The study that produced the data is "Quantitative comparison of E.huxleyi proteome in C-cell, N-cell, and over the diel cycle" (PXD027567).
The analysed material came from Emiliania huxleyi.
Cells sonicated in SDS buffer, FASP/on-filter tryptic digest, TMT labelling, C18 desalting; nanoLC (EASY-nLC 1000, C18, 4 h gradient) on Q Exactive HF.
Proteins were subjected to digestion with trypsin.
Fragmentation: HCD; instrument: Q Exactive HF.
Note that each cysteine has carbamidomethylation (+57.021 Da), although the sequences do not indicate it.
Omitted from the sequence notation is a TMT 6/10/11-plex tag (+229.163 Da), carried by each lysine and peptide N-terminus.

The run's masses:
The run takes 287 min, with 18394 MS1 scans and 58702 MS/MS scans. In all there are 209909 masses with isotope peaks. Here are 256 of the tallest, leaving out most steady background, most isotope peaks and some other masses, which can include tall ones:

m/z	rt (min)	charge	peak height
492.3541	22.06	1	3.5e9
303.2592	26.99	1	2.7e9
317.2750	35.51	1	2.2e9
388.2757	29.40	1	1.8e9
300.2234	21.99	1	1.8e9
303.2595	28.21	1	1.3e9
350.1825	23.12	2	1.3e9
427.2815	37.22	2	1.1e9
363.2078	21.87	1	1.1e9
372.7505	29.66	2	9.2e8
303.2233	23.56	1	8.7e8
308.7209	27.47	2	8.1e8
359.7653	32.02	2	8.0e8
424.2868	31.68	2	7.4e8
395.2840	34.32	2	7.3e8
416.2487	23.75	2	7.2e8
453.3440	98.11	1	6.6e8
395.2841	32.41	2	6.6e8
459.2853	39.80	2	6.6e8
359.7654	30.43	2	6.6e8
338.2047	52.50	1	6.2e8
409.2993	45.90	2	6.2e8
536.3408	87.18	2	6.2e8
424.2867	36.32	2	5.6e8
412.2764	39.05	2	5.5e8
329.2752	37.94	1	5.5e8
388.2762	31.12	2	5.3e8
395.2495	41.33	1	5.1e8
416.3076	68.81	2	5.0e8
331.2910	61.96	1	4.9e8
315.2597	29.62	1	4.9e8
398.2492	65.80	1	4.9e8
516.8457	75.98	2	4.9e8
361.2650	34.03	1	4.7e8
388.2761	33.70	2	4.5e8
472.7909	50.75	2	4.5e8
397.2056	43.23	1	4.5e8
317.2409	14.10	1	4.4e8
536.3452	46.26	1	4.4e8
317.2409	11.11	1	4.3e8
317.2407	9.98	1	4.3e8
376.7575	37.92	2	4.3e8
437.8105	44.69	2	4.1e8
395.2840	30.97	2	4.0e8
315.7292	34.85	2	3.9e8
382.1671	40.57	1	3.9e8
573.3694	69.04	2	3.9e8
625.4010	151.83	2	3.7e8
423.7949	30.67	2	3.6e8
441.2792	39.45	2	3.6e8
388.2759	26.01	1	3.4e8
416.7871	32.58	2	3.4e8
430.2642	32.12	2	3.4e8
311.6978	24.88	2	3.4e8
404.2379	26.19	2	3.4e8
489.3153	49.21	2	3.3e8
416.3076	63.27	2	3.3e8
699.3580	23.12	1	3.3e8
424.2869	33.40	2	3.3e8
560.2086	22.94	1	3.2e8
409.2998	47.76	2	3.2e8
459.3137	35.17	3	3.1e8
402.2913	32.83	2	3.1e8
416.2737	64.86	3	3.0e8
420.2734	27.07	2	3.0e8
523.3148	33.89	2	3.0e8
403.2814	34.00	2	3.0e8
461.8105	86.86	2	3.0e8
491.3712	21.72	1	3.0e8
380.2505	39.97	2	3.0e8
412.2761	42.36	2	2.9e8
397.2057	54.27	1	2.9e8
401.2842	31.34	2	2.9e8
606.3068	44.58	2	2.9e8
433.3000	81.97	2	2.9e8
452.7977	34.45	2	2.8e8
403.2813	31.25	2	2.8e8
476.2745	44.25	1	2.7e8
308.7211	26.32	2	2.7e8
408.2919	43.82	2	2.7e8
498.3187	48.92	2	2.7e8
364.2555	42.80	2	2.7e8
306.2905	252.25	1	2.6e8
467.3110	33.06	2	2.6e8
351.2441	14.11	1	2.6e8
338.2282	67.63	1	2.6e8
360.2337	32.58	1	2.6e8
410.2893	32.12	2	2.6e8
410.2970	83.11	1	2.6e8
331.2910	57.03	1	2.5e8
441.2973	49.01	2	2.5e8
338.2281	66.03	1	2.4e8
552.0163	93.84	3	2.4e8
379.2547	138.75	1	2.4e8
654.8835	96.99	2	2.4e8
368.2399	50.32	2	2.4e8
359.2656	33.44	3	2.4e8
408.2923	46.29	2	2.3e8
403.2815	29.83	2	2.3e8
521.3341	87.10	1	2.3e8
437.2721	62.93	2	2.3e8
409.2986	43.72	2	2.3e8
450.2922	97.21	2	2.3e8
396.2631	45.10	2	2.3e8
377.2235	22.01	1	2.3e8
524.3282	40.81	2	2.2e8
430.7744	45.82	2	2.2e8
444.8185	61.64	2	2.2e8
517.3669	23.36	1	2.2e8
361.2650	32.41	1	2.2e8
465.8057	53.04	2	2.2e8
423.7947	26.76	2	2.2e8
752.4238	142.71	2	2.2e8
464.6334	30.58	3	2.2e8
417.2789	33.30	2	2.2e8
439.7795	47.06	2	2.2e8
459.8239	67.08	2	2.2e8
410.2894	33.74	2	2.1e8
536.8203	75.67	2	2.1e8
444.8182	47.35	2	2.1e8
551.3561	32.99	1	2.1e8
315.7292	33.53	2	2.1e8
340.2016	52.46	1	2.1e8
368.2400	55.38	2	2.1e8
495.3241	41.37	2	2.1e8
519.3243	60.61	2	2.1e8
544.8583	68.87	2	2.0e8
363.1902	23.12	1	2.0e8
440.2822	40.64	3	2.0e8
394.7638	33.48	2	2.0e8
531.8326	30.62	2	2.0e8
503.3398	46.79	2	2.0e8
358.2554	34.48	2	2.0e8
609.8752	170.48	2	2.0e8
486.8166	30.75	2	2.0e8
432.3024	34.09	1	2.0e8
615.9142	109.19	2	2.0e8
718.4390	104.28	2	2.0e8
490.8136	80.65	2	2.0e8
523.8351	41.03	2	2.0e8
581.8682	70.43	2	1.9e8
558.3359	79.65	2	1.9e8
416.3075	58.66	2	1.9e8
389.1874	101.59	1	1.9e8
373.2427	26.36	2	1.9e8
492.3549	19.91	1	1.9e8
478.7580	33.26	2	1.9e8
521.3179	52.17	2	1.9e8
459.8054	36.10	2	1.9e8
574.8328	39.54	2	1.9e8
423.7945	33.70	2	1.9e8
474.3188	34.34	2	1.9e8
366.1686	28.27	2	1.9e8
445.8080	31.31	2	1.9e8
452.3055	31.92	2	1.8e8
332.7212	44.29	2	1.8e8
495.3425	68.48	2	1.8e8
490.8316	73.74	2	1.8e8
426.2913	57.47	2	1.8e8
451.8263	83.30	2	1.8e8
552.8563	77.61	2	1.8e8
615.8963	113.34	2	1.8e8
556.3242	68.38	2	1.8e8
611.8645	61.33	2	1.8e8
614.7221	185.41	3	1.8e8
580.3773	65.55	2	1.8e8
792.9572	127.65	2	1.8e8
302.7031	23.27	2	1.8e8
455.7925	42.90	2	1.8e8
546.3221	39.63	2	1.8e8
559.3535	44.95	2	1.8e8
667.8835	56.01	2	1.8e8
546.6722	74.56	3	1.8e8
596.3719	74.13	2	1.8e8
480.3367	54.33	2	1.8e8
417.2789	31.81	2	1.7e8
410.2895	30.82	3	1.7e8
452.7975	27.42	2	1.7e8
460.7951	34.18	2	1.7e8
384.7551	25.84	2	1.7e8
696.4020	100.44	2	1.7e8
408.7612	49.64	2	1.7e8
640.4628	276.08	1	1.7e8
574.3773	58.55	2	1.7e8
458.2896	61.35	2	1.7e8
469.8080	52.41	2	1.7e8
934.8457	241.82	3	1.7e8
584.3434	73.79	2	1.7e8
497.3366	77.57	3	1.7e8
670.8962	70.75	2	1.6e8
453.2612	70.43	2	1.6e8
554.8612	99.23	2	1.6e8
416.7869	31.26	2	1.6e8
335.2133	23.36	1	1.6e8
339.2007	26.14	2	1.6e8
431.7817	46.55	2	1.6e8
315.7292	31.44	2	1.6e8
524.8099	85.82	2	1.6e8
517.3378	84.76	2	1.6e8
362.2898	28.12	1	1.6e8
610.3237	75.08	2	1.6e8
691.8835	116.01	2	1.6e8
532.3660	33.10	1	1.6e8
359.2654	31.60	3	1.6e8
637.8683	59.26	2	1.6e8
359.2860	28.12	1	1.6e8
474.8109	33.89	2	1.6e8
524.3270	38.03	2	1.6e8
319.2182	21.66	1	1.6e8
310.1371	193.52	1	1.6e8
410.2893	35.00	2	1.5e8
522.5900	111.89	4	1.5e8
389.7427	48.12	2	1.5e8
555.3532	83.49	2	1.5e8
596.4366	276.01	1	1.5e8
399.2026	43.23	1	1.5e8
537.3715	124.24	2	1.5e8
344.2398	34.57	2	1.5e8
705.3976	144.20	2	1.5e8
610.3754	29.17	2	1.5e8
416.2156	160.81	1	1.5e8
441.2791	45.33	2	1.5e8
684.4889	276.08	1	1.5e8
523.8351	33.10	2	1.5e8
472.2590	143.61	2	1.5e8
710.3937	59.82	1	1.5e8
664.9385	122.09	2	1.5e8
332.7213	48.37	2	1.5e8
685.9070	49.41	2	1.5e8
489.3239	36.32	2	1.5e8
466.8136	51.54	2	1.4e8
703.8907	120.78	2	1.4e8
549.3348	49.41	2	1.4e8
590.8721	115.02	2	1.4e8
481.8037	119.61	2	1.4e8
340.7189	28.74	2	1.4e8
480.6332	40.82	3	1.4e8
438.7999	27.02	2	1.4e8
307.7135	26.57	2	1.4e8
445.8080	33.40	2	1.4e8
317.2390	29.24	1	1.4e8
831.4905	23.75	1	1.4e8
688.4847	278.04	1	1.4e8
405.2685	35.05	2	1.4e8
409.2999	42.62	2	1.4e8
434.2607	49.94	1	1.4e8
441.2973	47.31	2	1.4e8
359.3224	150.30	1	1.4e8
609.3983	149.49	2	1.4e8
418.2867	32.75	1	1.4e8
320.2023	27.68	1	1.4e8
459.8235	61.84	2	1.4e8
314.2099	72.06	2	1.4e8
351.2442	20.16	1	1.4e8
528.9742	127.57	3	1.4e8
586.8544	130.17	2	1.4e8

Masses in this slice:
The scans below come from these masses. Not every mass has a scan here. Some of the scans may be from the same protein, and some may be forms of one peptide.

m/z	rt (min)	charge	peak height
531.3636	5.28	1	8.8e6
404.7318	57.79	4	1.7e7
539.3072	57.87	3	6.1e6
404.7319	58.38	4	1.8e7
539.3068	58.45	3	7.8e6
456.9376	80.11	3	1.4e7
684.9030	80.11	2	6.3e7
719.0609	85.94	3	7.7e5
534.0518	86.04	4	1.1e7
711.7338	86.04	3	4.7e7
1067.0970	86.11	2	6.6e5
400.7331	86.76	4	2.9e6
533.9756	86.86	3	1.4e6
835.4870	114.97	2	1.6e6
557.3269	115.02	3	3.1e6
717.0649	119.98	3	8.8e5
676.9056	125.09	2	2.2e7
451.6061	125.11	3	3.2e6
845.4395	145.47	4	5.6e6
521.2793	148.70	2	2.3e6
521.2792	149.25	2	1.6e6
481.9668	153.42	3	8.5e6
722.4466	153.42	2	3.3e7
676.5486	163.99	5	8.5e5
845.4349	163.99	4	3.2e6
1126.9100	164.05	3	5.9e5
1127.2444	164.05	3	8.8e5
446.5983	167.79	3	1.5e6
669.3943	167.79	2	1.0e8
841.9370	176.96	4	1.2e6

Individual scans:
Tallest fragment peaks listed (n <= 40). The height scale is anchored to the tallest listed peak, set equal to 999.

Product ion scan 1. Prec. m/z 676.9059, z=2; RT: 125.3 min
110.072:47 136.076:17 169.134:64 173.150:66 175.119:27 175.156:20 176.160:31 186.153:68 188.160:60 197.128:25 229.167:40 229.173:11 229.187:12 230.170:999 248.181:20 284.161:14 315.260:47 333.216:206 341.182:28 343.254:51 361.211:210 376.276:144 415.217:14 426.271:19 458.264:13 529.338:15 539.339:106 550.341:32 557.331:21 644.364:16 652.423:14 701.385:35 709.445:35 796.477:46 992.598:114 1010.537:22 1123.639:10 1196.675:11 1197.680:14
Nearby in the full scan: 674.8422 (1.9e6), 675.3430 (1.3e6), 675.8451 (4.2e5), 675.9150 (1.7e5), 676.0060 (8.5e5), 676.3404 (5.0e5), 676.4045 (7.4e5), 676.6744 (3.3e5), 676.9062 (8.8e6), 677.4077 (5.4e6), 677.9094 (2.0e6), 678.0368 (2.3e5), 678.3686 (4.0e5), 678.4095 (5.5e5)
Peptide candidates:
#1 MPVSGIYK [very strong]
Protein: Putative EF-1 alpha/Tu like protein (EFG1, R1FPY6)
Peak assignments: 376.276: y1; 539.339: y2; 652.423: y3; 709.445: y4; 796.477: y5; 992.598: y7; 361.211: b1; 458.264: b2; 557.331: b3; 644.364: b4; 701.385: b5; 333.216: a1; 529.338: a3; 284.161: int. PVS; 341.182: int. PVSG; 136.076: imm(Y); 230.170: intact tag

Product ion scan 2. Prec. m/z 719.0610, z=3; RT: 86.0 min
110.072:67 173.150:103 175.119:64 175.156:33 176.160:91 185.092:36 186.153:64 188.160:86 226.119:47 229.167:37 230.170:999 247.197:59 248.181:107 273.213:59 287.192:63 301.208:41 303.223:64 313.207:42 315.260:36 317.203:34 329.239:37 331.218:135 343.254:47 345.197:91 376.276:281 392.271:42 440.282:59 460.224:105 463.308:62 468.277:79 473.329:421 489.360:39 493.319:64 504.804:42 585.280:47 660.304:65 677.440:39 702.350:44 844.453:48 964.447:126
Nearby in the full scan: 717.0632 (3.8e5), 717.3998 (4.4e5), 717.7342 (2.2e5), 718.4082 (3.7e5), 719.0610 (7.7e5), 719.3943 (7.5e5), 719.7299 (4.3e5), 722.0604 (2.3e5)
Peptide candidates:
#1 THPQANPGDNVGLNIK + a sodium ion in place of a proton (+21.982 Da) (site open) [weak]
Protein: Putative EF-1 alpha/Tu like protein (EFG1, R1FPY6), if the peptide is right
Peak assignments: 376.276: y1; 489.360: y2; 844.453: y14++; 331.218: b1; 468.277: b2; 585.280: b9++; 303.223: a1; 440.282: a2; 110.072: imm(H); 230.170: intact tag

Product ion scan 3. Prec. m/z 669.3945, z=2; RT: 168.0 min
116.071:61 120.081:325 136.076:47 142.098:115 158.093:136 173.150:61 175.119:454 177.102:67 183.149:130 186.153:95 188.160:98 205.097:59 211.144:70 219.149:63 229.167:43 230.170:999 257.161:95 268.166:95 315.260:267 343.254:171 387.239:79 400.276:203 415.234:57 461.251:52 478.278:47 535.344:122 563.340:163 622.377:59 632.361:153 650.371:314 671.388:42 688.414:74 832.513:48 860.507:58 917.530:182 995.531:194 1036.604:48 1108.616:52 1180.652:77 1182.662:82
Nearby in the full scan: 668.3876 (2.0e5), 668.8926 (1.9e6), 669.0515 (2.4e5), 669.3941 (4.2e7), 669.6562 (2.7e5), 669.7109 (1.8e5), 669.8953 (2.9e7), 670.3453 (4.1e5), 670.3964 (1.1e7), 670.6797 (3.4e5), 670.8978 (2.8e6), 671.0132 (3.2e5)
Peptide candidates:
#1 LGYSPIGFVR [very strong]
Protein: Putative EF-1 alpha/Tu like protein (EFG1, R1FPY6)
Peak assignments: 175.119: y1; 478.278: y4; 688.414: y6; 995.531: y9; 343.254: b1; 400.276: b2; 563.340: b3; 650.371: b4; 860.507: b6; 917.530: b7; 158.093: y1-NH3; 257.161: y2-NH3; 461.251: y4-NH3; 671.388: y6-NH3; 632.361: b4-H2O; 315.260: a1; 535.344: a3; 622.377: a4; 832.513: a6; 177.102: int. GF-CO; 183.149: int. PI-CO; 205.097: int. GF; 211.144: int. PI; 268.166: int. PIG; 415.234: int. PIGF; 120.081: imm(F); 136.076: imm(Y); 230.170: intact tag

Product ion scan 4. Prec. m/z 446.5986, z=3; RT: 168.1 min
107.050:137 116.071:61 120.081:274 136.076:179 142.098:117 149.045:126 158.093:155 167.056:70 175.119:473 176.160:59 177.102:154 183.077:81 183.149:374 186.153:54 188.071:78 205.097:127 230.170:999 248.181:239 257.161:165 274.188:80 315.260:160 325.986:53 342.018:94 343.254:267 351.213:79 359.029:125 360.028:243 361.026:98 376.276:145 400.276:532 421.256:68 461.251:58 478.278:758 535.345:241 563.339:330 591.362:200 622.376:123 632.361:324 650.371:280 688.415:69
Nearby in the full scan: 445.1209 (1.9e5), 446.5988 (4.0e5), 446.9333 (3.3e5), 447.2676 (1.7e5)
The same neutral mass as scan 3, at another charge and at about the same time. The peaks in common include that scan's b1, b2, b3, b4, y1, y4 and y6.
Peptide candidates:
#1 LGYSPIGFVR [very strong]
Protein: Putative EF-1 alpha/Tu like protein (EFG1, R1FPY6)
Peak assignments: 175.119: y1; 274.188: y2; 421.256: y3; 478.278: y4; 591.362: y5; 688.415: y6; 343.254: b1; 400.276: b2; 563.339: b3; 650.371: b4; 158.093: y1-NH3; 257.161: y2-NH3; 461.251: y4-NH3; 632.361: b4-H2O; 315.260: a1; 535.345: a3; 622.376: a4; 177.102: int. GF-CO; 205.097: int. GF; 120.081: imm(F); 136.076: imm(Y); 230.170: intact tag

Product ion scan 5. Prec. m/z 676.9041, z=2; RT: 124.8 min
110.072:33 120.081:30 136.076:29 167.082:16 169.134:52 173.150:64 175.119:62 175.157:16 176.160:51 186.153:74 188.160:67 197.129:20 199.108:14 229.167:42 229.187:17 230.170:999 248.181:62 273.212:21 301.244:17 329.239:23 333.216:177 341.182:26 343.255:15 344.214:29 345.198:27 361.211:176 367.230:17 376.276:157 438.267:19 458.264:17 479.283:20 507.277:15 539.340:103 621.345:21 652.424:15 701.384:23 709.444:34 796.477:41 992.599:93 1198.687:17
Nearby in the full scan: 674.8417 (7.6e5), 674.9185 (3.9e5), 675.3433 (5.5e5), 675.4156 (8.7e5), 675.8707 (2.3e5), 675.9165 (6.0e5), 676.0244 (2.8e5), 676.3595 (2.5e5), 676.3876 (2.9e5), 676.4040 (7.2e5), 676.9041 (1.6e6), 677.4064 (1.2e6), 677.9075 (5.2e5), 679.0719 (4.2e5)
Same precursor as scan 1. Recurring here: scan 1's b2, b5, y1, y2, y3, y4, y5 and y7.
Peptide candidates:
#1 MPVSGIYK [very strong]
Protein: Putative EF-1 alpha/Tu like protein (EFG1, R1FPY6)
Peak assignments: 376.276: y1; 539.340: y2; 652.424: y3; 709.444: y4; 796.477: y5; 992.599: y7; 361.211: b1; 458.264: b2; 701.384: b5; 333.216: a1; 341.182: int. PVSG; 136.076: imm(Y); 230.170: intact tag

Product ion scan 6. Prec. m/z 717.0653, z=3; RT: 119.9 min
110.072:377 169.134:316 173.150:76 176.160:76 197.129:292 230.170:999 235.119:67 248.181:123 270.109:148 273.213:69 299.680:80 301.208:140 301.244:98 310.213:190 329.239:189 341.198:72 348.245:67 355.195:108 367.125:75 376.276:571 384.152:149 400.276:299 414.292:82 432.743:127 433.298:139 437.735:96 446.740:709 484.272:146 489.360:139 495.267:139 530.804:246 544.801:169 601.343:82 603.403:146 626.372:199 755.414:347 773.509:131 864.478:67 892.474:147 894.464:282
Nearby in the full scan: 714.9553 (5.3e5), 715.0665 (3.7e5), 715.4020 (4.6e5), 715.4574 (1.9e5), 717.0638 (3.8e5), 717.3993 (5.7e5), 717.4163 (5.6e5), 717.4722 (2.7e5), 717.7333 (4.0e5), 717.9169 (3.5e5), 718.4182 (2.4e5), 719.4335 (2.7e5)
Peptide candidates:
#1 TH(ox)PQANPGDNVGLNIK [weak]
Protein: Putative EF-1 alpha/Tu like protein (EFG1, R1FPY6), if the peptide is right
Peak assignments: 376.276: y1; 489.360: y2; 603.403: y3; 773.509: y5; 484.272: b2; 355.195: b4++; 894.464: b6; 270.109: int. PGD; 384.152: int. NPGD; 110.072: imm(H); 230.170: intact tag

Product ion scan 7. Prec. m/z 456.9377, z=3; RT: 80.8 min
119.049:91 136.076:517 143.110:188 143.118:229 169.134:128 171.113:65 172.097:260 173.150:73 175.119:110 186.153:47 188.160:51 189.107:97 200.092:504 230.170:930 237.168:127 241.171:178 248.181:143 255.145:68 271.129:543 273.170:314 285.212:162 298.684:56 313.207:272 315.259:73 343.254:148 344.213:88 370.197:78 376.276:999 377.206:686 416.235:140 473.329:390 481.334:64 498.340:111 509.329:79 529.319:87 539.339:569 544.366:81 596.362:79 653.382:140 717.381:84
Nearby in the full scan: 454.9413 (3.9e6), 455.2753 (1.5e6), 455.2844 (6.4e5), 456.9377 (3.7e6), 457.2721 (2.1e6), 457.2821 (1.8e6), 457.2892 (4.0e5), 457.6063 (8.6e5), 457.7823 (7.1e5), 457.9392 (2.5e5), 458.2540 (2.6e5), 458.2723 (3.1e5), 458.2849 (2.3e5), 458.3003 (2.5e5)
Relative to scan 1, this peptide measures about 15.99 Da heavier. Recurring here: that scan's y1 and y2. Shifted by that mass: that scan's b1 to 377.206, b5 to 717.381.
Peptide candidates:
#1 M(ox)PVSGIYK [very strong]
Protein: Putative EF-1 alpha/Tu like protein (EFG1, R1FPY6)
Peak assignments: 376.276: y1; 539.339: y2; 377.206: b1; 717.381: b5; 509.329: b3-CH4SO; 596.362: b4-CH4SO; 653.382: b5-CH4SO; 136.076: imm(Y); 230.170: intact tag

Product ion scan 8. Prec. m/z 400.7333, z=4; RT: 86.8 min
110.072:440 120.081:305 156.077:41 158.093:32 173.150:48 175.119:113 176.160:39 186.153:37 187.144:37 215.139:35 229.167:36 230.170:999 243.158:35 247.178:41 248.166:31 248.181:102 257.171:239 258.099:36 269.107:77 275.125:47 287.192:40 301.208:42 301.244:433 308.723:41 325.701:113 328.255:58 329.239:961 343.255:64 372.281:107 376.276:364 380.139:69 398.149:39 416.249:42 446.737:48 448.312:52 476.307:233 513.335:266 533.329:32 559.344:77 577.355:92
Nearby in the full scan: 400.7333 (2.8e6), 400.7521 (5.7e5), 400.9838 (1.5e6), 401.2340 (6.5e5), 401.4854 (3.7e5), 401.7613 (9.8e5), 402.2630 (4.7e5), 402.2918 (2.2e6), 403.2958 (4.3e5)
Peptide candidates:
#1 VFTIEMHHK [very strong]
Protein: Putative EF-1 alpha/Tu like protein (EFG1, R1FPY6)
Peak assignments: 376.276: y1; 513.335: y2; 257.171: y2++; 325.701: y3++; 329.239: b1; 476.307: b2; 577.355: b3; 446.737: y5-H2O++; 559.344: b3-H2O; 301.244: a1; 448.312: a2; 187.144: int. TI-CO; 215.139: int. TI; 269.107: int. MH; 275.125: int. HH; 380.139: int. EMH-H2O; 398.149: int. EMH; 110.072: imm(H); 120.081: imm(F); 230.170: intact tag

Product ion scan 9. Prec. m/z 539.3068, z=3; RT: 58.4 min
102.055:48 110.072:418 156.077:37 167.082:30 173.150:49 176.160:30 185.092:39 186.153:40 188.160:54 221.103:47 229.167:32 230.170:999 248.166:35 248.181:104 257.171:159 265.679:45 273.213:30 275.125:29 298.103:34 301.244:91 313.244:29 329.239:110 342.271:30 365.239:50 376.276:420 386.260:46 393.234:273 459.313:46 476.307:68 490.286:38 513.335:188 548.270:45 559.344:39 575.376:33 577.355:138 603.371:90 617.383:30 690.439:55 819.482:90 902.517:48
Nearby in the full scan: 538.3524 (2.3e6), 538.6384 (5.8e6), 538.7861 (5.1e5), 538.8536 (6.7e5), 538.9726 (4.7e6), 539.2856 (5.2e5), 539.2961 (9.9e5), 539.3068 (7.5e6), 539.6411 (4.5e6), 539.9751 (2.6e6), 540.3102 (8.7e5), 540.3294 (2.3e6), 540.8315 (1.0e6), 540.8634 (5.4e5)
Against scan 8, the neutral mass is about 15.99 Da heavier. Shared peaks include scan 8's b1, b2, b3, y1, y2 and y2++.
Peptide candidates:
#1 VFTIEM(ox)HHK [very strong]
Protein: Putative EF-1 alpha/Tu like protein (EFG1, R1FPY6)
Peak assignments: 376.276: y1; 513.335: y2; 257.171: y2++; 329.239: b1; 476.307: b2; 577.355: b3; 690.439: b4; 819.482: b5; 559.344: b3-H2O; 902.517: b6-CH4SO; 301.244: a1; 275.125: int. HH; 102.055: imm(E); 110.072: imm(H); 230.170: intact tag

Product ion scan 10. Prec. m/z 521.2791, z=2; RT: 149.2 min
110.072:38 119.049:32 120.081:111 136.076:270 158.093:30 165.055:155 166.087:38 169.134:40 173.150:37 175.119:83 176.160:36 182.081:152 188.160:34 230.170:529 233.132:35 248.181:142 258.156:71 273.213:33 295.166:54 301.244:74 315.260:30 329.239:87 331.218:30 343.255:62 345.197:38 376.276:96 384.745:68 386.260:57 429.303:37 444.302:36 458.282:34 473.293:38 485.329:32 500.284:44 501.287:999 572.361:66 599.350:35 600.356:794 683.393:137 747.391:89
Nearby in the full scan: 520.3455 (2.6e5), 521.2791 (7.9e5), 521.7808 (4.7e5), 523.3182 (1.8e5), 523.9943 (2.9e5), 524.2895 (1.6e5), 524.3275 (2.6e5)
Peptide candidates:
#1 VGDVM(ox)IY [very strong]
Protein: Putative EF-1 alpha/Tu like protein (EFG1, R1FPY6)
Peak assignments: 182.081: y1; 295.166: y2; 329.239: b1; 386.260: b2; 501.287: b3; 600.356: b4; 747.391: b5; 683.393: b5-CH4SO; 301.244: a1; 473.293: a3; 572.361: a4; 136.076: imm(Y); 230.170: intact tag

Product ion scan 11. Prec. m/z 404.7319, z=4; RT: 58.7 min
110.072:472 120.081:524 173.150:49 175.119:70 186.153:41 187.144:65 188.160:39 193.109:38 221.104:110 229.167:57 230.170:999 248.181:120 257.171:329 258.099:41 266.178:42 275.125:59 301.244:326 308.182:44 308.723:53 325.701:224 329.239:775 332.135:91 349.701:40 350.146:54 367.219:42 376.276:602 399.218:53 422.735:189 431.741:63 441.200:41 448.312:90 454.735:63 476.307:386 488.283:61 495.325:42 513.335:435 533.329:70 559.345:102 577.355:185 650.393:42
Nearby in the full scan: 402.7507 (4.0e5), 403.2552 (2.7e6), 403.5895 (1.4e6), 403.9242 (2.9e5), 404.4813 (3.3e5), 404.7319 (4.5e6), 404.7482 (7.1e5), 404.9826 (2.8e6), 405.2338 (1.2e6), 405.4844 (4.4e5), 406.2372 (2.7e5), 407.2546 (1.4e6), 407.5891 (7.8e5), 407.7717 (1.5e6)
Same neutral mass as scan 9, in a different charge state and at about the same time. The peaks in common include that scan's b1, b2, b3, y1, y2 and y2++.
Peptide candidates:
#1 VFTIEM(ox)HHK [very strong]
Protein: Putative EF-1 alpha/Tu like protein (EFG1, R1FPY6)
Peak assignments: 376.276: y1; 513.335: y2; 257.171: y2++; 650.393: y3; 325.701: y3++; 399.218: y4++; 329.239: b1; 476.307: b2; 577.355: b3; 495.325: y2-H2O; 367.219: y4-CH4SO++; 454.735: y5-H2O++; 559.345: b3-H2O; 301.244: a1; 448.312: a2; 275.125: int. HH; 110.072: imm(H); 120.081: imm(F); 230.170: intact tag

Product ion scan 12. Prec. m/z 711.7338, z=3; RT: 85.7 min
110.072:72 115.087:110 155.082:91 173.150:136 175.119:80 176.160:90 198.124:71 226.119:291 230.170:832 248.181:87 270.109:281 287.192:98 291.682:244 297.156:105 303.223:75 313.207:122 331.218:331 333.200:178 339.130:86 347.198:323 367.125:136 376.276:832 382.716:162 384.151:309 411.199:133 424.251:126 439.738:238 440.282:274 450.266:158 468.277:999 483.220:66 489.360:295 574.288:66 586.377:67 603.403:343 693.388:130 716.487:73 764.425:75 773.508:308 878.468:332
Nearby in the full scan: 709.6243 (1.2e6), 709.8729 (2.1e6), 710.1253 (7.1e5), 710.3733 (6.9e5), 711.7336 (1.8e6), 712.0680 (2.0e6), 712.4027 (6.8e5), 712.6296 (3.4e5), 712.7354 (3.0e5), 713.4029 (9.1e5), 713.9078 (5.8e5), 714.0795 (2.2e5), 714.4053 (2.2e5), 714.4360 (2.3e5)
Peptide candidates:
#1 THPQANPGDNVGLNIK [very strong]
Protein: Putative EF-1 alpha/Tu like protein (EFG1, R1FPY6)
Peak assignments: 376.276: y1; 489.360: y2; 603.403: y3; 716.487: y4; 773.508: y5; 331.218: b1; 468.277: b2; 693.388: b4; 347.198: b4++; 764.425: b5; 382.716: b5++; 878.468: b6; 439.738: b6++; 574.288: b9++; 586.377: y3-NH3; 450.266: b2-H2O; 303.223: a1; 440.282: a2; 155.082: int. PG; 198.124: int. PQ-CO; 226.119: int. PQ; 270.109: int. PGD; 297.156: int. PQA; 384.151: int. NPGD; 411.199: int. PQAN; 483.220: int. PGDNV; 110.072: imm(H); 230.170: intact tag

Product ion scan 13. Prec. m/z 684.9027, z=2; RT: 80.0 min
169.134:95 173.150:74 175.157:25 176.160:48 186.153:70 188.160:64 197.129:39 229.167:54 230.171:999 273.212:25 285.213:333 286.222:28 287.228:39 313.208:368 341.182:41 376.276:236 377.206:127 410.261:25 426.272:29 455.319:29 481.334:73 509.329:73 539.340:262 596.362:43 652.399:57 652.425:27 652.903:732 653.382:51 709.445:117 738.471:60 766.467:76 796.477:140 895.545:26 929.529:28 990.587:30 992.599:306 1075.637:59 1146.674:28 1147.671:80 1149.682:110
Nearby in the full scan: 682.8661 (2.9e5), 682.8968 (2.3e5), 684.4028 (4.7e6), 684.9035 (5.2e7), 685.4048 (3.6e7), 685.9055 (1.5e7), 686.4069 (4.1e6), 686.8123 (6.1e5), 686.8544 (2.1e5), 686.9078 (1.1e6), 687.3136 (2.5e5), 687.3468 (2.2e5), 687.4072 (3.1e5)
Same neutral mass as scan 7, in a different charge state. Shared peaks include scan 7's b1, y1 and y2.
Peptide candidates:
#1 M(ox)PVSGIYK [very strong]
Protein: Putative EF-1 alpha/Tu like protein (EFG1, R1FPY6)
Peak assignments: 376.276: y1; 539.340: y2; 652.425: y3; 709.445: y4; 796.477: y5; 895.545: y6; 992.599: y7; 377.206: b1; 410.261: b2-CH4SO; 509.329: b3-CH4SO; 596.362: b4-CH4SO; 653.382: b5-CH4SO; 766.467: b6-CH4SO; 929.529: b7-CH4SO; 652.903: precursor-CH4SO++; 341.182: int. PVSG; 230.171: intact tag

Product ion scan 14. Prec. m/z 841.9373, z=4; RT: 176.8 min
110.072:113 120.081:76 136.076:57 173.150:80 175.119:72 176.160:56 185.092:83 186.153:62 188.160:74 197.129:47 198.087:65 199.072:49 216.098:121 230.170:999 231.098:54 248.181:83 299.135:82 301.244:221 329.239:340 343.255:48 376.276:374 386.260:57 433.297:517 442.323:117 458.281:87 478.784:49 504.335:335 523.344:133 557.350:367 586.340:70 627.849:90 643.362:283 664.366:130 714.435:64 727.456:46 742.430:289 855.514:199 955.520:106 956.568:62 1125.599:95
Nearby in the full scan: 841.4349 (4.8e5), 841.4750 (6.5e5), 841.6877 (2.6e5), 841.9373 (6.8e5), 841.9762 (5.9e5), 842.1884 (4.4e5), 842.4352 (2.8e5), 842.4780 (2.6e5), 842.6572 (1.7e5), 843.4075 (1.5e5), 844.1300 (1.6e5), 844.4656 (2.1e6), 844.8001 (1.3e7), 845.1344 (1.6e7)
Peptide candidates:
#1 VEQGVITTNTEVIFMPTHTDANACAGK with an M+2 precursor [strong]
Protein: Putative EF-1 alpha/Tu like protein (EFG1, R1FPY6)
Peak assignments: 376.276: y1; 433.297: y2; 504.335: y3; 664.366: y4; 329.239: b1; 458.281: b2; 586.340: b3; 643.362: b4; 742.430: b5; 855.514: b6; 956.568: b7; 301.244: a1; 714.435: a5; 198.087: int. TN-H2O; 216.098: int. TN; 231.098: int. TE; 110.072: imm(H); 120.081: imm(F); 230.170: intact tag

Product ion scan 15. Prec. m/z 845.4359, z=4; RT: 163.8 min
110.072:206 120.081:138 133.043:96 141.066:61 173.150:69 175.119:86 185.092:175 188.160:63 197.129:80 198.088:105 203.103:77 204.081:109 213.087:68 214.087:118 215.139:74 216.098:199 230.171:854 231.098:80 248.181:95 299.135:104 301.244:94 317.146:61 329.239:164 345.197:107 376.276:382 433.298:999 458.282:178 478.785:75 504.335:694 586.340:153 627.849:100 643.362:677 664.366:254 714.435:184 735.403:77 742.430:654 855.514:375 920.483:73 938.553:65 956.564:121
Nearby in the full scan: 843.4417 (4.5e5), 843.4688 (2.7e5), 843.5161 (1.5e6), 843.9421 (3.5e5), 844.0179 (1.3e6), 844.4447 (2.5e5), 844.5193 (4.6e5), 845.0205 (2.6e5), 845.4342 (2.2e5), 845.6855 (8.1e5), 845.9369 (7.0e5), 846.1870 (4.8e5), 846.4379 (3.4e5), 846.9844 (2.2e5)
Peptide candidates:
#1 VEQGVITTNTEVIFM(ox)PTHTDANACAGK [very strong]
Protein: Putative EF-1 alpha/Tu like protein (EFG1, R1FPY6)
Peak assignments: 376.276: y1; 433.298: y2; 504.335: y3; 664.366: y4; 735.403: y5; 920.483: y7; 329.239: b1; 458.282: b2; 586.340: b3; 643.362: b4; 742.430: b5; 855.514: b6; 956.564: b7; 938.553: b7-H2O; 301.244: a1; 714.435: a5; 185.092: int. TT-H2O; 197.129: int. IT-H2O; 198.088: int. TN-H2O; 203.103: int. TT; 213.087: int. TE-H2O; 215.139: int. IT; 216.098: int. TN; 231.098: int. TE; 299.135: int. TTN-H2O; 317.146: int. TTN; 110.072: imm(H); 120.081: imm(F); 133.043: imm(C(cam)); 230.171: intact tag

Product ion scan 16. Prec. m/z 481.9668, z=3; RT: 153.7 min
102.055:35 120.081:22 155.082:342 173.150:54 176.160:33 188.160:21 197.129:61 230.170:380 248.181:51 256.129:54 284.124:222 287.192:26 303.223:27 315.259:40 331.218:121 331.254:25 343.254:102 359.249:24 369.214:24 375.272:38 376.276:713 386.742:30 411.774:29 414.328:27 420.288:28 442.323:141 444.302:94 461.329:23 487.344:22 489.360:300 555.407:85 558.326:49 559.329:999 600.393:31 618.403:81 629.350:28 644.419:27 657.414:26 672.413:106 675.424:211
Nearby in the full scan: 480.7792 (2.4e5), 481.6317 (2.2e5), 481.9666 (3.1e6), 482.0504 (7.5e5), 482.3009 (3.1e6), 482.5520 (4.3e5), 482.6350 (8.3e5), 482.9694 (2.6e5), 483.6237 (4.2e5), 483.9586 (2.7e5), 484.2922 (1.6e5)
Peptide candidates:
#1 TLDIPGEIK [very strong]
Protein: Putative EF-1 alpha/Tu like protein (EFG1, R1FPY6)
Peak assignments: 376.276: y1; 489.360: y2; 618.403: y3; 675.424: y4; 386.742: y5++; 331.218: b1; 444.302: b2; 559.329: b3; 672.413: b4; 359.249: y1-NH3; 600.393: y3-H2O; 657.414: y4-H2O; 303.223: a1; 644.419: a4; 155.082: int. PG; 284.124: int. PGE; 102.055: imm(E); 230.170: intact tag

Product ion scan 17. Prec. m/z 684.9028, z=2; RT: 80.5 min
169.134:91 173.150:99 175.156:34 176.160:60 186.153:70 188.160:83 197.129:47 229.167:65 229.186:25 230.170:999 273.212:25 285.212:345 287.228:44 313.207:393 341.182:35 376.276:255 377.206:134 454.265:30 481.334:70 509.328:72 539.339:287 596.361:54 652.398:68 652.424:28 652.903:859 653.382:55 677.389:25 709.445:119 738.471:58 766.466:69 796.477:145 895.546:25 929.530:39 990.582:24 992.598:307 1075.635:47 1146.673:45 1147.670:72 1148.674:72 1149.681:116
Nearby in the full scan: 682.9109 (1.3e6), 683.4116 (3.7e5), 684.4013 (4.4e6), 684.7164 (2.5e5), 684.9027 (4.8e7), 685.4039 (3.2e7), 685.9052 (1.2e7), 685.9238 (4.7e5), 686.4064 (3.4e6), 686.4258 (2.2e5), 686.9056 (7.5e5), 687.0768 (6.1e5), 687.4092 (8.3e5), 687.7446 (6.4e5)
The same precursor as scan 13. The peaks in common include that scan's b1, y1, y2, y3, y4, y5, y6 and y7.
Peptide candidates:
#1 M(ox)PVSGIYK [very strong]
Protein: Putative EF-1 alpha/Tu like protein (EFG1, R1FPY6)
Peak assignments: 376.276: y1; 539.339: y2; 652.424: y3; 709.445: y4; 796.477: y5; 895.546: y6; 992.598: y7; 377.206: b1; 509.328: b3-CH4SO; 596.361: b4-CH4SO; 653.382: b5-CH4SO; 766.466: b6-CH4SO; 929.530: b7-CH4SO; 652.903: precursor-CH4SO++; 341.182: int. PVSG; 454.265: int. PVSGI; 230.170: intact tag

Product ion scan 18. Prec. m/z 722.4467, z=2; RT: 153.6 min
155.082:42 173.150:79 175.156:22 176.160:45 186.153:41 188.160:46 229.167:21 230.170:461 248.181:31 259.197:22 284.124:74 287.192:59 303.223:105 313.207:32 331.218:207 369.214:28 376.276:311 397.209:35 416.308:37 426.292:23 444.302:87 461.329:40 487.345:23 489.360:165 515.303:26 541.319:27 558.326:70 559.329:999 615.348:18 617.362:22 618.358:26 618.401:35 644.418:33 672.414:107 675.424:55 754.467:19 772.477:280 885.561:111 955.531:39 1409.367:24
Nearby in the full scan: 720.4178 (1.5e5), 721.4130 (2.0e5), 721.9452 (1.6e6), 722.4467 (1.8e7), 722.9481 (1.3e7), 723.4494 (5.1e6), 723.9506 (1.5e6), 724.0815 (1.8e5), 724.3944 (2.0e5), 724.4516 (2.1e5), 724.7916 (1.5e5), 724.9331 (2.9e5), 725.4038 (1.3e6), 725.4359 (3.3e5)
The same neutral mass as scan 16, in a different charge state and at about the same time. Shared peaks include scan 16's b1, b2, b3, b4, y1, y2, y3 and y4.
Peptide candidates:
#1 TLDIPGEIK [very strong]
Protein: Putative EF-1 alpha/Tu like protein (EFG1, R1FPY6)
Peak assignments: 376.276: y1; 489.360: y2; 618.401: y3; 675.424: y4; 772.477: y5; 885.561: y6; 331.218: b1; 444.302: b2; 559.329: b3; 672.414: b4; 955.531: b7; 754.467: y5-H2O; 426.292: b2-H2O; 541.319: b3-H2O; 303.223: a1; 416.308: a2; 644.418: a4; 155.082: int. PG; 284.124: int. PGE; 397.209: int. IPGE; 230.170: intact tag

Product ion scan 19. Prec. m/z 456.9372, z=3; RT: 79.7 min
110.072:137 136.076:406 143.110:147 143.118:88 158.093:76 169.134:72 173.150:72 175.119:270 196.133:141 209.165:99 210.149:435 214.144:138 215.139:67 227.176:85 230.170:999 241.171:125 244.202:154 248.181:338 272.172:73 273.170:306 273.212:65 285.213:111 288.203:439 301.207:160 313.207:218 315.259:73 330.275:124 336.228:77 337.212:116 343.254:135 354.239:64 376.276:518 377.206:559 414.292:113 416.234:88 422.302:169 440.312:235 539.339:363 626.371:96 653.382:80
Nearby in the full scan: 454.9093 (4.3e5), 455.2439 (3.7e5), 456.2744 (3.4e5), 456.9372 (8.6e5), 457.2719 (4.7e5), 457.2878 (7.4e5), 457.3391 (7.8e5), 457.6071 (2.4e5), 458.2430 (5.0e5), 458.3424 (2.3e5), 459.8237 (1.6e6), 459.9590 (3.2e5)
Same neutral mass as scan 13, at another charge and at about the same time. The peaks in common include scan 13's b1, y1 and y2.
Peptide candidates:
#1 M(ox)PVSGIYK [strong]
Protein: Putative EF-1 alpha/Tu like protein (EFG1, R1FPY6)
Peak assignments: 376.276: y1; 539.339: y2; 377.206: b1; 653.382: b5-CH4SO; 136.076: imm(Y); 230.170: intact tag

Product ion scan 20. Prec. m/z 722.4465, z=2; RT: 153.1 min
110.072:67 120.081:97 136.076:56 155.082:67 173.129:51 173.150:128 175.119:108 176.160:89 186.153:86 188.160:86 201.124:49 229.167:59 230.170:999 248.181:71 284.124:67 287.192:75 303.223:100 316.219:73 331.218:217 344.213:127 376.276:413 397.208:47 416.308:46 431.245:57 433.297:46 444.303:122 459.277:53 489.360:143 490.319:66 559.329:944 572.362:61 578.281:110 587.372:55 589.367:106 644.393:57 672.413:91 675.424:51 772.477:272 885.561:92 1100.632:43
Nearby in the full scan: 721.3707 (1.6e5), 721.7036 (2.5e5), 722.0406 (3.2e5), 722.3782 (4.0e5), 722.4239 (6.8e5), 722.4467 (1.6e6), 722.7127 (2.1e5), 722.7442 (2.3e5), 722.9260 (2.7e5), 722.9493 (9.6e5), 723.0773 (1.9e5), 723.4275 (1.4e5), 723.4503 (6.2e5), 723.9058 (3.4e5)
The same neutral mass as scan 16, at another charge. Recurring here: that scan's b1, b2, b3, b4, y1, y2 and y4.
Peptide candidates:
#1 TLDIPGEIK [very strong]
Protein: Putative EF-1 alpha/Tu like protein (EFG1, R1FPY6)
Peak assignments: 376.276: y1; 489.360: y2; 675.424: y4; 772.477: y5; 885.561: y6; 331.218: b1; 444.303: b2; 559.329: b3; 672.413: b4; 303.223: a1; 416.308: a2; 155.082: int. PG; 284.124: int. PGE; 397.208: int. IPGE; 230.170: intact tag

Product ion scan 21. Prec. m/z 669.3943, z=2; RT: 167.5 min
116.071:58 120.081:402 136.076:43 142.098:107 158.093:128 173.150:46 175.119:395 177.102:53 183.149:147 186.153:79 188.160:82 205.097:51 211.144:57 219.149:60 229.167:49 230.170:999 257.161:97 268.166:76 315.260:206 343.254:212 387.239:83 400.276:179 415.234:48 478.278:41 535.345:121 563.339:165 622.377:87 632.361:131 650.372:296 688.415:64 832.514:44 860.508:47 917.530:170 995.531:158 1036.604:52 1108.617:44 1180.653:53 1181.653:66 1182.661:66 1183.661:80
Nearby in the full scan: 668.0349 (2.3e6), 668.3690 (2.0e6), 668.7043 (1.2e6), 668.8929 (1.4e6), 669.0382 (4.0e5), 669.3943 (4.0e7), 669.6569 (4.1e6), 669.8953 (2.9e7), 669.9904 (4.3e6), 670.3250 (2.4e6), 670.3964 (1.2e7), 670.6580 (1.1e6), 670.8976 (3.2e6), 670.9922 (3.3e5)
Same neutral mass as scan 4, at another charge. The peaks in common include scan 4's b1, b2, b3, b4, y1, y4 and y6.
Peptide candidates:
#1 LGYSPIGFVR [very strong]
Protein: Putative EF-1 alpha/Tu like protein (EFG1, R1FPY6)
Peak assignments: 175.119: y1; 478.278: y4; 688.415: y6; 995.531: y9; 343.254: b1; 400.276: b2; 563.339: b3; 650.372: b4; 860.508: b6; 917.530: b7; 158.093: y1-NH3; 257.161: y2-NH3; 632.361: b4-H2O; 315.260: a1; 535.345: a3; 622.377: a4; 832.514: a6; 177.102: int. GF-CO; 183.149: int. PI-CO; 205.097: int. GF; 211.144: int. PI; 268.166: int. PIG; 415.234: int. PIGF; 120.081: imm(F); 136.076: imm(Y); 230.170: intact tag

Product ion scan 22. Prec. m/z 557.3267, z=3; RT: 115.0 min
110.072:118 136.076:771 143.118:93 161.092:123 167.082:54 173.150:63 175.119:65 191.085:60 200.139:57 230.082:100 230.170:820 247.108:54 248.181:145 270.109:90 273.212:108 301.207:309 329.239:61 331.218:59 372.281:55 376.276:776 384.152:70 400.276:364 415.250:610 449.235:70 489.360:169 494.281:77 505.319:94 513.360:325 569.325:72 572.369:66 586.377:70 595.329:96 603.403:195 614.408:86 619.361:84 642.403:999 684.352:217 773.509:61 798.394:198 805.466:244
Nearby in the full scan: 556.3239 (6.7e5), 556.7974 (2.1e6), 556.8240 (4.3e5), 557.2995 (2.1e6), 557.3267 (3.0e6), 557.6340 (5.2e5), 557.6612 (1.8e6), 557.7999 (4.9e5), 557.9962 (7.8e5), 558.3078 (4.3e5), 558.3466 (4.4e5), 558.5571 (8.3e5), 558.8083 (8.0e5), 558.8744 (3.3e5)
Relative to scan 12, the neutral mass is about 463.22 Da lighter. Shared peaks include that scan's y1, y2, y3 and y5. Shifted by that mass: that scan's b5 to 301.207 (b1 here), b6 to 415.250 (b2 here).
Peptide candidates:
#1 ANPGDNVGLNIK [very strong]
Protein: Putative EF-1 alpha/Tu like protein (EFG1, R1FPY6)
Peak assignments: 376.276: y1; 489.360: y2; 603.403: y3; 773.509: y5; 301.207: b1; 415.250: b2; 569.325: b4; 684.352: b5; 798.394: b6; 586.377: y3-NH3; 619.361: y10-H2O++; 273.212: a1; 270.109: int. PGD; 384.152: int. NPGD; 230.170: intact tag

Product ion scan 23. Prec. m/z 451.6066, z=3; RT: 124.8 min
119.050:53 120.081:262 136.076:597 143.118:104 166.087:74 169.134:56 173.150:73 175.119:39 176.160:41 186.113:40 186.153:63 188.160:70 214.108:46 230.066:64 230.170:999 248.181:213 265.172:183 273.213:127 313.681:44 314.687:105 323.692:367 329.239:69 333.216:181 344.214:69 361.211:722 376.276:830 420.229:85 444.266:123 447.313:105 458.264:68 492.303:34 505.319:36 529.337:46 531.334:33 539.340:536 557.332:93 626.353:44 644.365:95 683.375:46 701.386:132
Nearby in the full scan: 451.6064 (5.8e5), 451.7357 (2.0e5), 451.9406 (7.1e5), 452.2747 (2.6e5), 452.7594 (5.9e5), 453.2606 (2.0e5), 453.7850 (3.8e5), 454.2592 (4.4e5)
The same neutral mass as scan 1, in a different charge state and at about the same time. Shared peaks include that scan's b1, b2, b3, b4, b5, y1 and y2.
Peptide candidates:
#1 MPVSGIYK [very strong]
Protein: Putative EF-1 alpha/Tu like protein (EFG1, R1FPY6)
Peak assignments: 376.276: y1; 539.340: y2; 361.211: b1; 458.264: b2; 557.332: b3; 644.365: b4; 701.386: b5; 626.353: b4-H2O; 683.375: b5-H2O; 333.216: a1; 529.337: a3; 136.076: imm(Y); 230.170: intact tag

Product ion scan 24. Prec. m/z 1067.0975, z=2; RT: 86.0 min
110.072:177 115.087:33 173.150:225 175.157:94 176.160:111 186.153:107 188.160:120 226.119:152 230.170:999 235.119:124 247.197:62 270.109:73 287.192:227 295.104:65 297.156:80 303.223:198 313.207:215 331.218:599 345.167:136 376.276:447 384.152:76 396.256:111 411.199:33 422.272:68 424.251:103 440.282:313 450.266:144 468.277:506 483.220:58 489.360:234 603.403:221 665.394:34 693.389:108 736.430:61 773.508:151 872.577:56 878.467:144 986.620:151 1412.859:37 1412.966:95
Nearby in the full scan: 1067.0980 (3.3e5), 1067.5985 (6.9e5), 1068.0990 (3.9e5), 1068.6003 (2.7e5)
The same neutral mass as scan 12, at another charge and at about the same time. Recurring here: that scan's b1, b2, b4, b6, y1, y2, y3 and y5.
Peptide candidates:
#1 THPQANPGDNVGLNIK [very strong]
Protein: Putative EF-1 alpha/Tu like protein (EFG1, R1FPY6)
Peak assignments: 376.276: y1; 489.360: y2; 603.403: y3; 773.508: y5; 872.577: y6; 986.620: y7; 331.218: b1; 468.277: b2; 693.389: b4; 878.467: b6; 450.266: b2-H2O; 303.223: a1; 440.282: a2; 665.394: a4; 226.119: int. PQ; 235.119: int. HP; 270.109: int. PGD; 297.156: int. PQA; 384.152: int. NPGD; 411.199: int. PQAN; 483.220: int. PGDNV; 110.072: imm(H); 230.170: intact tag

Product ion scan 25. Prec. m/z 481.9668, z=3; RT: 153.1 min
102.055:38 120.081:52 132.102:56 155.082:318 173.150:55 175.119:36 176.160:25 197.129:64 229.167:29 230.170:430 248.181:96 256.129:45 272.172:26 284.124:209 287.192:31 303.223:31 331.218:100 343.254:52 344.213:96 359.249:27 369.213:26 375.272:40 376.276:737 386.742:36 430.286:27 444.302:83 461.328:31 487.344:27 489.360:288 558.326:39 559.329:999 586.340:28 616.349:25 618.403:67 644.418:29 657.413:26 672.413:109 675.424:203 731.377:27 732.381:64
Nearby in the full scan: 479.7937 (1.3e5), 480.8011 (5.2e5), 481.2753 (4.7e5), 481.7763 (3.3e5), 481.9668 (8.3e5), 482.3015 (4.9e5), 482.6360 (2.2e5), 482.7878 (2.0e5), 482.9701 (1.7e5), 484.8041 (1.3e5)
The same precursor as scan 16. Shared peaks include that scan's b2, b3, b4, y1, y2, y3, y4 and y5++.
Peptide candidates:
#1 TLDIPGEIK [very strong]
Protein: Putative EF-1 alpha/Tu like protein (EFG1, R1FPY6)
Peak assignments: 376.276: y1; 489.360: y2; 618.403: y3; 675.424: y4; 386.742: y5++; 331.218: b1; 444.302: b2; 559.329: b3; 672.413: b4; 359.249: y1-NH3; 657.413: y4-H2O; 303.223: a1; 644.418: a4; 155.082: int. PG; 284.124: int. PGE; 102.055: imm(E); 230.170: intact tag

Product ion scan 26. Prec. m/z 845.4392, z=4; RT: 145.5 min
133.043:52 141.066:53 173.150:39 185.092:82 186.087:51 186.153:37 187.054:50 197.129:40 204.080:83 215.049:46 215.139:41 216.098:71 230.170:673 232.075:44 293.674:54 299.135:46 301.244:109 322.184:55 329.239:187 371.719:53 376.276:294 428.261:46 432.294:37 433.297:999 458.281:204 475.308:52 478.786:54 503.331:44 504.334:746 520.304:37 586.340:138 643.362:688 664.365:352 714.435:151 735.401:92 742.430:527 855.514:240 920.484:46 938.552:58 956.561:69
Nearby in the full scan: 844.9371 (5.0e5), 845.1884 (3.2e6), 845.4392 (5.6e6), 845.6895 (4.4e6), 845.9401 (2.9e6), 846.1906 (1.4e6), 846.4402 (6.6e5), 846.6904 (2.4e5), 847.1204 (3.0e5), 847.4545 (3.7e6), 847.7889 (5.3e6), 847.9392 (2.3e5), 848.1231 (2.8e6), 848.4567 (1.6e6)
The same precursor as scan 15, but 18 min earlier. Recurring here: scan 15's b6, b7, y1, y2, y3, y4, y5 and y7.
Peptide candidates:
#1 VEQGVITTNTEVIFM(ox)PTHTDANACAGK [strong]
Protein: Putative EF-1 alpha/Tu like protein (EFG1, R1FPY6)
Peak assignments: 376.276: y1; 433.297: y2; 504.334: y3; 664.365: y4; 735.401: y5; 920.484: y7; 329.239: b1; 458.281: b2; 586.340: b3; 643.362: b4; 742.430: b5; 855.514: b6; 956.561: b7; 938.552: b7-H2O; 301.244: a1; 714.435: a5; 186.087: int. QG; 197.129: int. IT-H2O; 204.080: int. AC-CO; 215.139: int. IT; 216.098: int. TN; 232.075: int. AC; 133.043: imm(C(cam)); 230.170: intact tag

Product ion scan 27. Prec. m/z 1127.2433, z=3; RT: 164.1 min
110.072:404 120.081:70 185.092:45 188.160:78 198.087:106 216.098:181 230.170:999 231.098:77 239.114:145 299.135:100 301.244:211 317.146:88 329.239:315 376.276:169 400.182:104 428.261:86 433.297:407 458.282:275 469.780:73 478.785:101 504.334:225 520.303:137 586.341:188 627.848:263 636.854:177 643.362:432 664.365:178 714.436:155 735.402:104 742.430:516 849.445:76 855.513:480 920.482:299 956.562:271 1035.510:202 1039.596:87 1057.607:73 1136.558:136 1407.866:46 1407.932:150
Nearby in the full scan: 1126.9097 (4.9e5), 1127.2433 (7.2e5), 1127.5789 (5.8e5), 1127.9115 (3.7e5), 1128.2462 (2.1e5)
Peptide candidates:
#1 VEQGVITTNTEVIFM(ox)PTHTDANACAGK with an M+1 precursor [strong]
Protein: Putative EF-1 alpha/Tu like protein (EFG1, R1FPY6)
Peak assignments: 376.276: y1; 433.297: y2; 504.334: y3; 664.365: y4; 735.402: y5; 849.445: y6; 920.482: y7; 1035.510: y8; 1136.558: y9; 329.239: b1; 458.282: b2; 586.341: b3; 643.362: b4; 742.430: b5; 855.513: b6; 956.562: b7; 1057.607: b8; 1039.596: b8-H2O; 301.244: a1; 714.436: a5; 198.087: int. TN-H2O; 216.098: int. TN; 231.098: int. TE; 239.114: int. TH; 299.135: int. TTN-H2O; 317.146: int. TTN; 110.072: imm(H); 120.081: imm(F); 230.170: intact tag

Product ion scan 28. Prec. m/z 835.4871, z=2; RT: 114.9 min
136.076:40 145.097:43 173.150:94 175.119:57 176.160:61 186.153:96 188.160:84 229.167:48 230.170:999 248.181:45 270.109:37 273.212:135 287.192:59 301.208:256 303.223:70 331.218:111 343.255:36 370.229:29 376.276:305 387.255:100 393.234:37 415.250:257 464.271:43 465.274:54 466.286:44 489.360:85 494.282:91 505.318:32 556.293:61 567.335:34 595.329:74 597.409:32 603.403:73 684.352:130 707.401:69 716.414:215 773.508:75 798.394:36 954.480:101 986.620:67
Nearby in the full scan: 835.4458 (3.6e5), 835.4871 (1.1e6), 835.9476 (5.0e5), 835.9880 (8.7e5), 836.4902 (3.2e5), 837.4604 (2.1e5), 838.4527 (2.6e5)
The same neutral mass as scan 22, in a different charge state and at about the same time. Recurring here: scan 22's b1, b2, b5, b6, y1, y2, y3 and y5.
Peptide candidates:
#1 ANPGDNVGLNIK [very strong]
Protein: Putative EF-1 alpha/Tu like protein (EFG1, R1FPY6)
Peak assignments: 376.276: y1; 489.360: y2; 603.403: y3; 773.508: y5; 986.620: y7; 301.208: b1; 415.250: b2; 684.352: b5; 798.394: b6; 954.480: b8; 273.212: a1; 387.255: a2; 270.109: int. PGD; 230.170: intact tag

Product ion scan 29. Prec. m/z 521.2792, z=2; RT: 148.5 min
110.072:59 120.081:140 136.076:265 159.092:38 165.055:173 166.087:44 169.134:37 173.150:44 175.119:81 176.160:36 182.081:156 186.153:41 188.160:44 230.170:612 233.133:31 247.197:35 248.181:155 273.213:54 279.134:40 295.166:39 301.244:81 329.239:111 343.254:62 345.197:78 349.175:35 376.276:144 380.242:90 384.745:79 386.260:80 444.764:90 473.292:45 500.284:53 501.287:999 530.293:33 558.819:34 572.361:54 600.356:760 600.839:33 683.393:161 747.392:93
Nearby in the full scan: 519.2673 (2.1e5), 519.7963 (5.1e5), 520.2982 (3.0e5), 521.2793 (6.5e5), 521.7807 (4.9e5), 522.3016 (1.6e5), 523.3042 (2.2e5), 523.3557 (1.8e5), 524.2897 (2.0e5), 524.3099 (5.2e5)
The same precursor as scan 10. Shared peaks include that scan's b1, b2, b3, b4, b5, y1 and y2.
Peptide candidates:
#1 VGDVM(ox)IY [very strong]
Protein: Putative EF-1 alpha/Tu like protein (EFG1, R1FPY6)
Peak assignments: 182.081: y1; 295.166: y2; 329.239: b1; 386.260: b2; 501.287: b3; 600.356: b4; 747.392: b5; 683.393: b5-CH4SO; 301.244: a1; 473.292: a3; 572.361: a4; 136.076: imm(Y); 230.170: intact tag

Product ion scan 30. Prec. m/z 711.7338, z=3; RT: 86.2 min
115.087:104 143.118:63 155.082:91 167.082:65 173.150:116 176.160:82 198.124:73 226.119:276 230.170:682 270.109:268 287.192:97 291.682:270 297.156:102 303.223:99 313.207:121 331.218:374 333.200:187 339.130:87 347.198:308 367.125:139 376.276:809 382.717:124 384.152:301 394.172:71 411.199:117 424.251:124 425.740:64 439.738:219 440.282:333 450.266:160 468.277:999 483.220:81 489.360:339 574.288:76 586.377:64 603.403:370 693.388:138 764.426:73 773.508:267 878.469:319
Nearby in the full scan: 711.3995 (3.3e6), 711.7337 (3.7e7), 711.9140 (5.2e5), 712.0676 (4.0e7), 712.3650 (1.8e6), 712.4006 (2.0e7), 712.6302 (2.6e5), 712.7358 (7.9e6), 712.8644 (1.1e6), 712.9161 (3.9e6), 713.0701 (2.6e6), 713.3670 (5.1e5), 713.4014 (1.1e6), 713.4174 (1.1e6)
Same precursor as scan 12. Shared peaks include that scan's b5++, b6, b6++, b9++, y1, y2, y3 and y5.
Peptide candidates:
#1 THPQANPGDNVGLNIK [very strong]
Protein: Putative EF-1 alpha/Tu like protein (EFG1, R1FPY6)
Peak assignments: 376.276: y1; 489.360: y2; 603.403: y3; 773.508: y5; 331.218: b1; 468.277: b2; 693.388: b4; 347.198: b4++; 764.426: b5; 382.717: b5++; 878.469: b6; 439.738: b6++; 574.288: b9++; 586.377: y3-NH3; 450.266: b2-H2O; 303.223: a1; 440.282: a2; 155.082: int. PG; 198.124: int. PQ-CO; 226.119: int. PQ; 270.109: int. PGD; 297.156: int. PQA; 384.152: int. NPGD; 411.199: int. PQAN; 483.220: int. PGDNV; 230.170: intact tag

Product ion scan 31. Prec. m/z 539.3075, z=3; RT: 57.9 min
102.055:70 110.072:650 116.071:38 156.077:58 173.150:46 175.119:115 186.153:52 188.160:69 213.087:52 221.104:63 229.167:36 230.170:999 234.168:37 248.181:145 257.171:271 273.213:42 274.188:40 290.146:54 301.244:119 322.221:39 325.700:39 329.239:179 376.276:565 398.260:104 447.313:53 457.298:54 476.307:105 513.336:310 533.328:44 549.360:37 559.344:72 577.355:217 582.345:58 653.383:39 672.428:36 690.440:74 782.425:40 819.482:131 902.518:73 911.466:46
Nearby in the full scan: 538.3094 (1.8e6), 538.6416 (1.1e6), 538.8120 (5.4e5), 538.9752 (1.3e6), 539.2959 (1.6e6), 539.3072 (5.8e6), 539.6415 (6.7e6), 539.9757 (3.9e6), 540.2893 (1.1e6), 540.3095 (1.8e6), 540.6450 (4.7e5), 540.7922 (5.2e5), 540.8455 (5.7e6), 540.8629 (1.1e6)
Same precursor as scan 9. Recurring here: that scan's b1, b2, b3, b4, b5, y1, y2 and y2++.
Peptide candidates:
#1 VFTIEM(ox)HHK [very strong]
Protein: Putative EF-1 alpha/Tu like protein (EFG1, R1FPY6)
Peak assignments: 376.276: y1; 513.336: y2; 257.171: y2++; 325.700: y3++; 329.239: b1; 476.307: b2; 577.355: b3; 690.440: b4; 819.482: b5; 559.344: b3-H2O; 672.428: b4-H2O; 902.518: b6-CH4SO; 301.244: a1; 549.360: a3; 102.055: imm(E); 110.072: imm(H); 230.170: intact tag

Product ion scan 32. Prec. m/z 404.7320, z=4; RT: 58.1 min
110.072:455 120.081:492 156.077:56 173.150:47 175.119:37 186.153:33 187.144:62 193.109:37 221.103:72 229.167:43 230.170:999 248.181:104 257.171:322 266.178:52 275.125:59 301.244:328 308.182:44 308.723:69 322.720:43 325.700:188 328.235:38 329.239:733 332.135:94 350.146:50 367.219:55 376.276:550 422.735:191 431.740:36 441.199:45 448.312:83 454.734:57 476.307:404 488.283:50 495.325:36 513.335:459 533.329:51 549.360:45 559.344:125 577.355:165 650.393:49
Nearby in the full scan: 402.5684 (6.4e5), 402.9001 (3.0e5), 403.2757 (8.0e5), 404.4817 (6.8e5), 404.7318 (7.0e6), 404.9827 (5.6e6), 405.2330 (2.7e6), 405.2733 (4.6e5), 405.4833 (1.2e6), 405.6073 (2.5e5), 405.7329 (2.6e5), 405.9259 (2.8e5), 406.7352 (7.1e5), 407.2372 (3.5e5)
Same neutral mass as scan 9, at another charge and at about the same time. Shared peaks include that scan's b1, b2, b3, y1, y2 and y2++.
Peptide candidates:
#1 VFTIEM(ox)HHK [very strong]
Protein: Putative EF-1 alpha/Tu like protein (EFG1, R1FPY6)
Peak assignments: 376.276: y1; 513.335: y2; 257.171: y2++; 650.393: y3; 325.700: y3++; 329.239: b1; 476.307: b2; 577.355: b3; 495.325: y2-H2O; 454.734: y5-H2O++; 559.344: b3-H2O; 301.244: a1; 448.312: a2; 549.360: a3; 275.125: int. HH; 110.072: imm(H); 120.081: imm(F); 230.170: intact tag

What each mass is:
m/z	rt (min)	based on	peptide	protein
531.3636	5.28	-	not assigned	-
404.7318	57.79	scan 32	VFTIEM(ox)HHK	EFG1
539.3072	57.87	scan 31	VFTIEM(ox)HHK	EFG1
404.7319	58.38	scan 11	VFTIEM(ox)HHK	EFG1
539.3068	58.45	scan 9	VFTIEM(ox)HHK	EFG1
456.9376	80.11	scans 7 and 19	M(ox)PVSGIYK	EFG1
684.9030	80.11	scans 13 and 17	M(ox)PVSGIYK	EFG1
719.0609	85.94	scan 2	THPQANPGDNVGLNIK with a sodium ion in place of a proton (+21.982 Da); the site is not settled (only a guess)	EFG1, if the peptide is right
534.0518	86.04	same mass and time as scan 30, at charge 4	THPQANPGDNVGLNIK	EFG1
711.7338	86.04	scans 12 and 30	THPQANPGDNVGLNIK	EFG1
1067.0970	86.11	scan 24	THPQANPGDNVGLNIK	EFG1
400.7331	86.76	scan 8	VFTIEMHHK	EFG1
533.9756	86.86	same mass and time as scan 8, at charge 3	VFTIEMHHK	EFG1
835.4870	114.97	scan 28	ANPGDNVGLNIK	EFG1
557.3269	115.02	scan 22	ANPGDNVGLNIK	EFG1
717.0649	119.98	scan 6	TH(ox)PQANPGDNVGLNIK (only a guess)	EFG1, if the peptide is right
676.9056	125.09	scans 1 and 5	MPVSGIYK	EFG1
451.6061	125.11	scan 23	MPVSGIYK	EFG1
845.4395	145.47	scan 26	VEQGVITTNTEVIFM(ox)PTHTDANACAGK	EFG1
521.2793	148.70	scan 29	VGDVM(ox)IY	EFG1
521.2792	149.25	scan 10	VGDVM(ox)IY	EFG1
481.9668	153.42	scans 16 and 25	TLDIPGEIK	EFG1
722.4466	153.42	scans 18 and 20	TLDIPGEIK	EFG1
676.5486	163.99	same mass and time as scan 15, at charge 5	VEQGVITTNTEVIFM(ox)PTHTDANACAGK	EFG1
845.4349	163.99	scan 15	VEQGVITTNTEVIFM(ox)PTHTDANACAGK	EFG1
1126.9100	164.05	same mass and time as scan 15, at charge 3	VEQGVITTNTEVIFM(ox)PTHTDANACAGK	EFG1
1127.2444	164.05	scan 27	VEQGVITTNTEVIFM(ox)PTHTDANACAGK with an M+1 precursor	EFG1
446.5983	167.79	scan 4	LGYSPIGFVR	EFG1
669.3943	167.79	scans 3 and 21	LGYSPIGFVR	EFG1
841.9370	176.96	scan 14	VEQGVITTNTEVIFMPTHTDANACAGK with an M+2 precursor	EFG1

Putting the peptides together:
- Scans 1, 3, 4, 5, 7, 8, 9, 10, 11, 12, 13, 14, 15, 16, 17, 18, 19, 20, 21, 22, 23, 24, 25, 26, 27, 28, 29, 30, 31 and 32: 8 peptides of Putative EF-1 alpha/Tu like protein (EFG1, R1FPY6). These scans cover residues 263-270, 282-333, 343-349 and 367-385 of its 477 residues. Scans 2 and 6 may belong here too.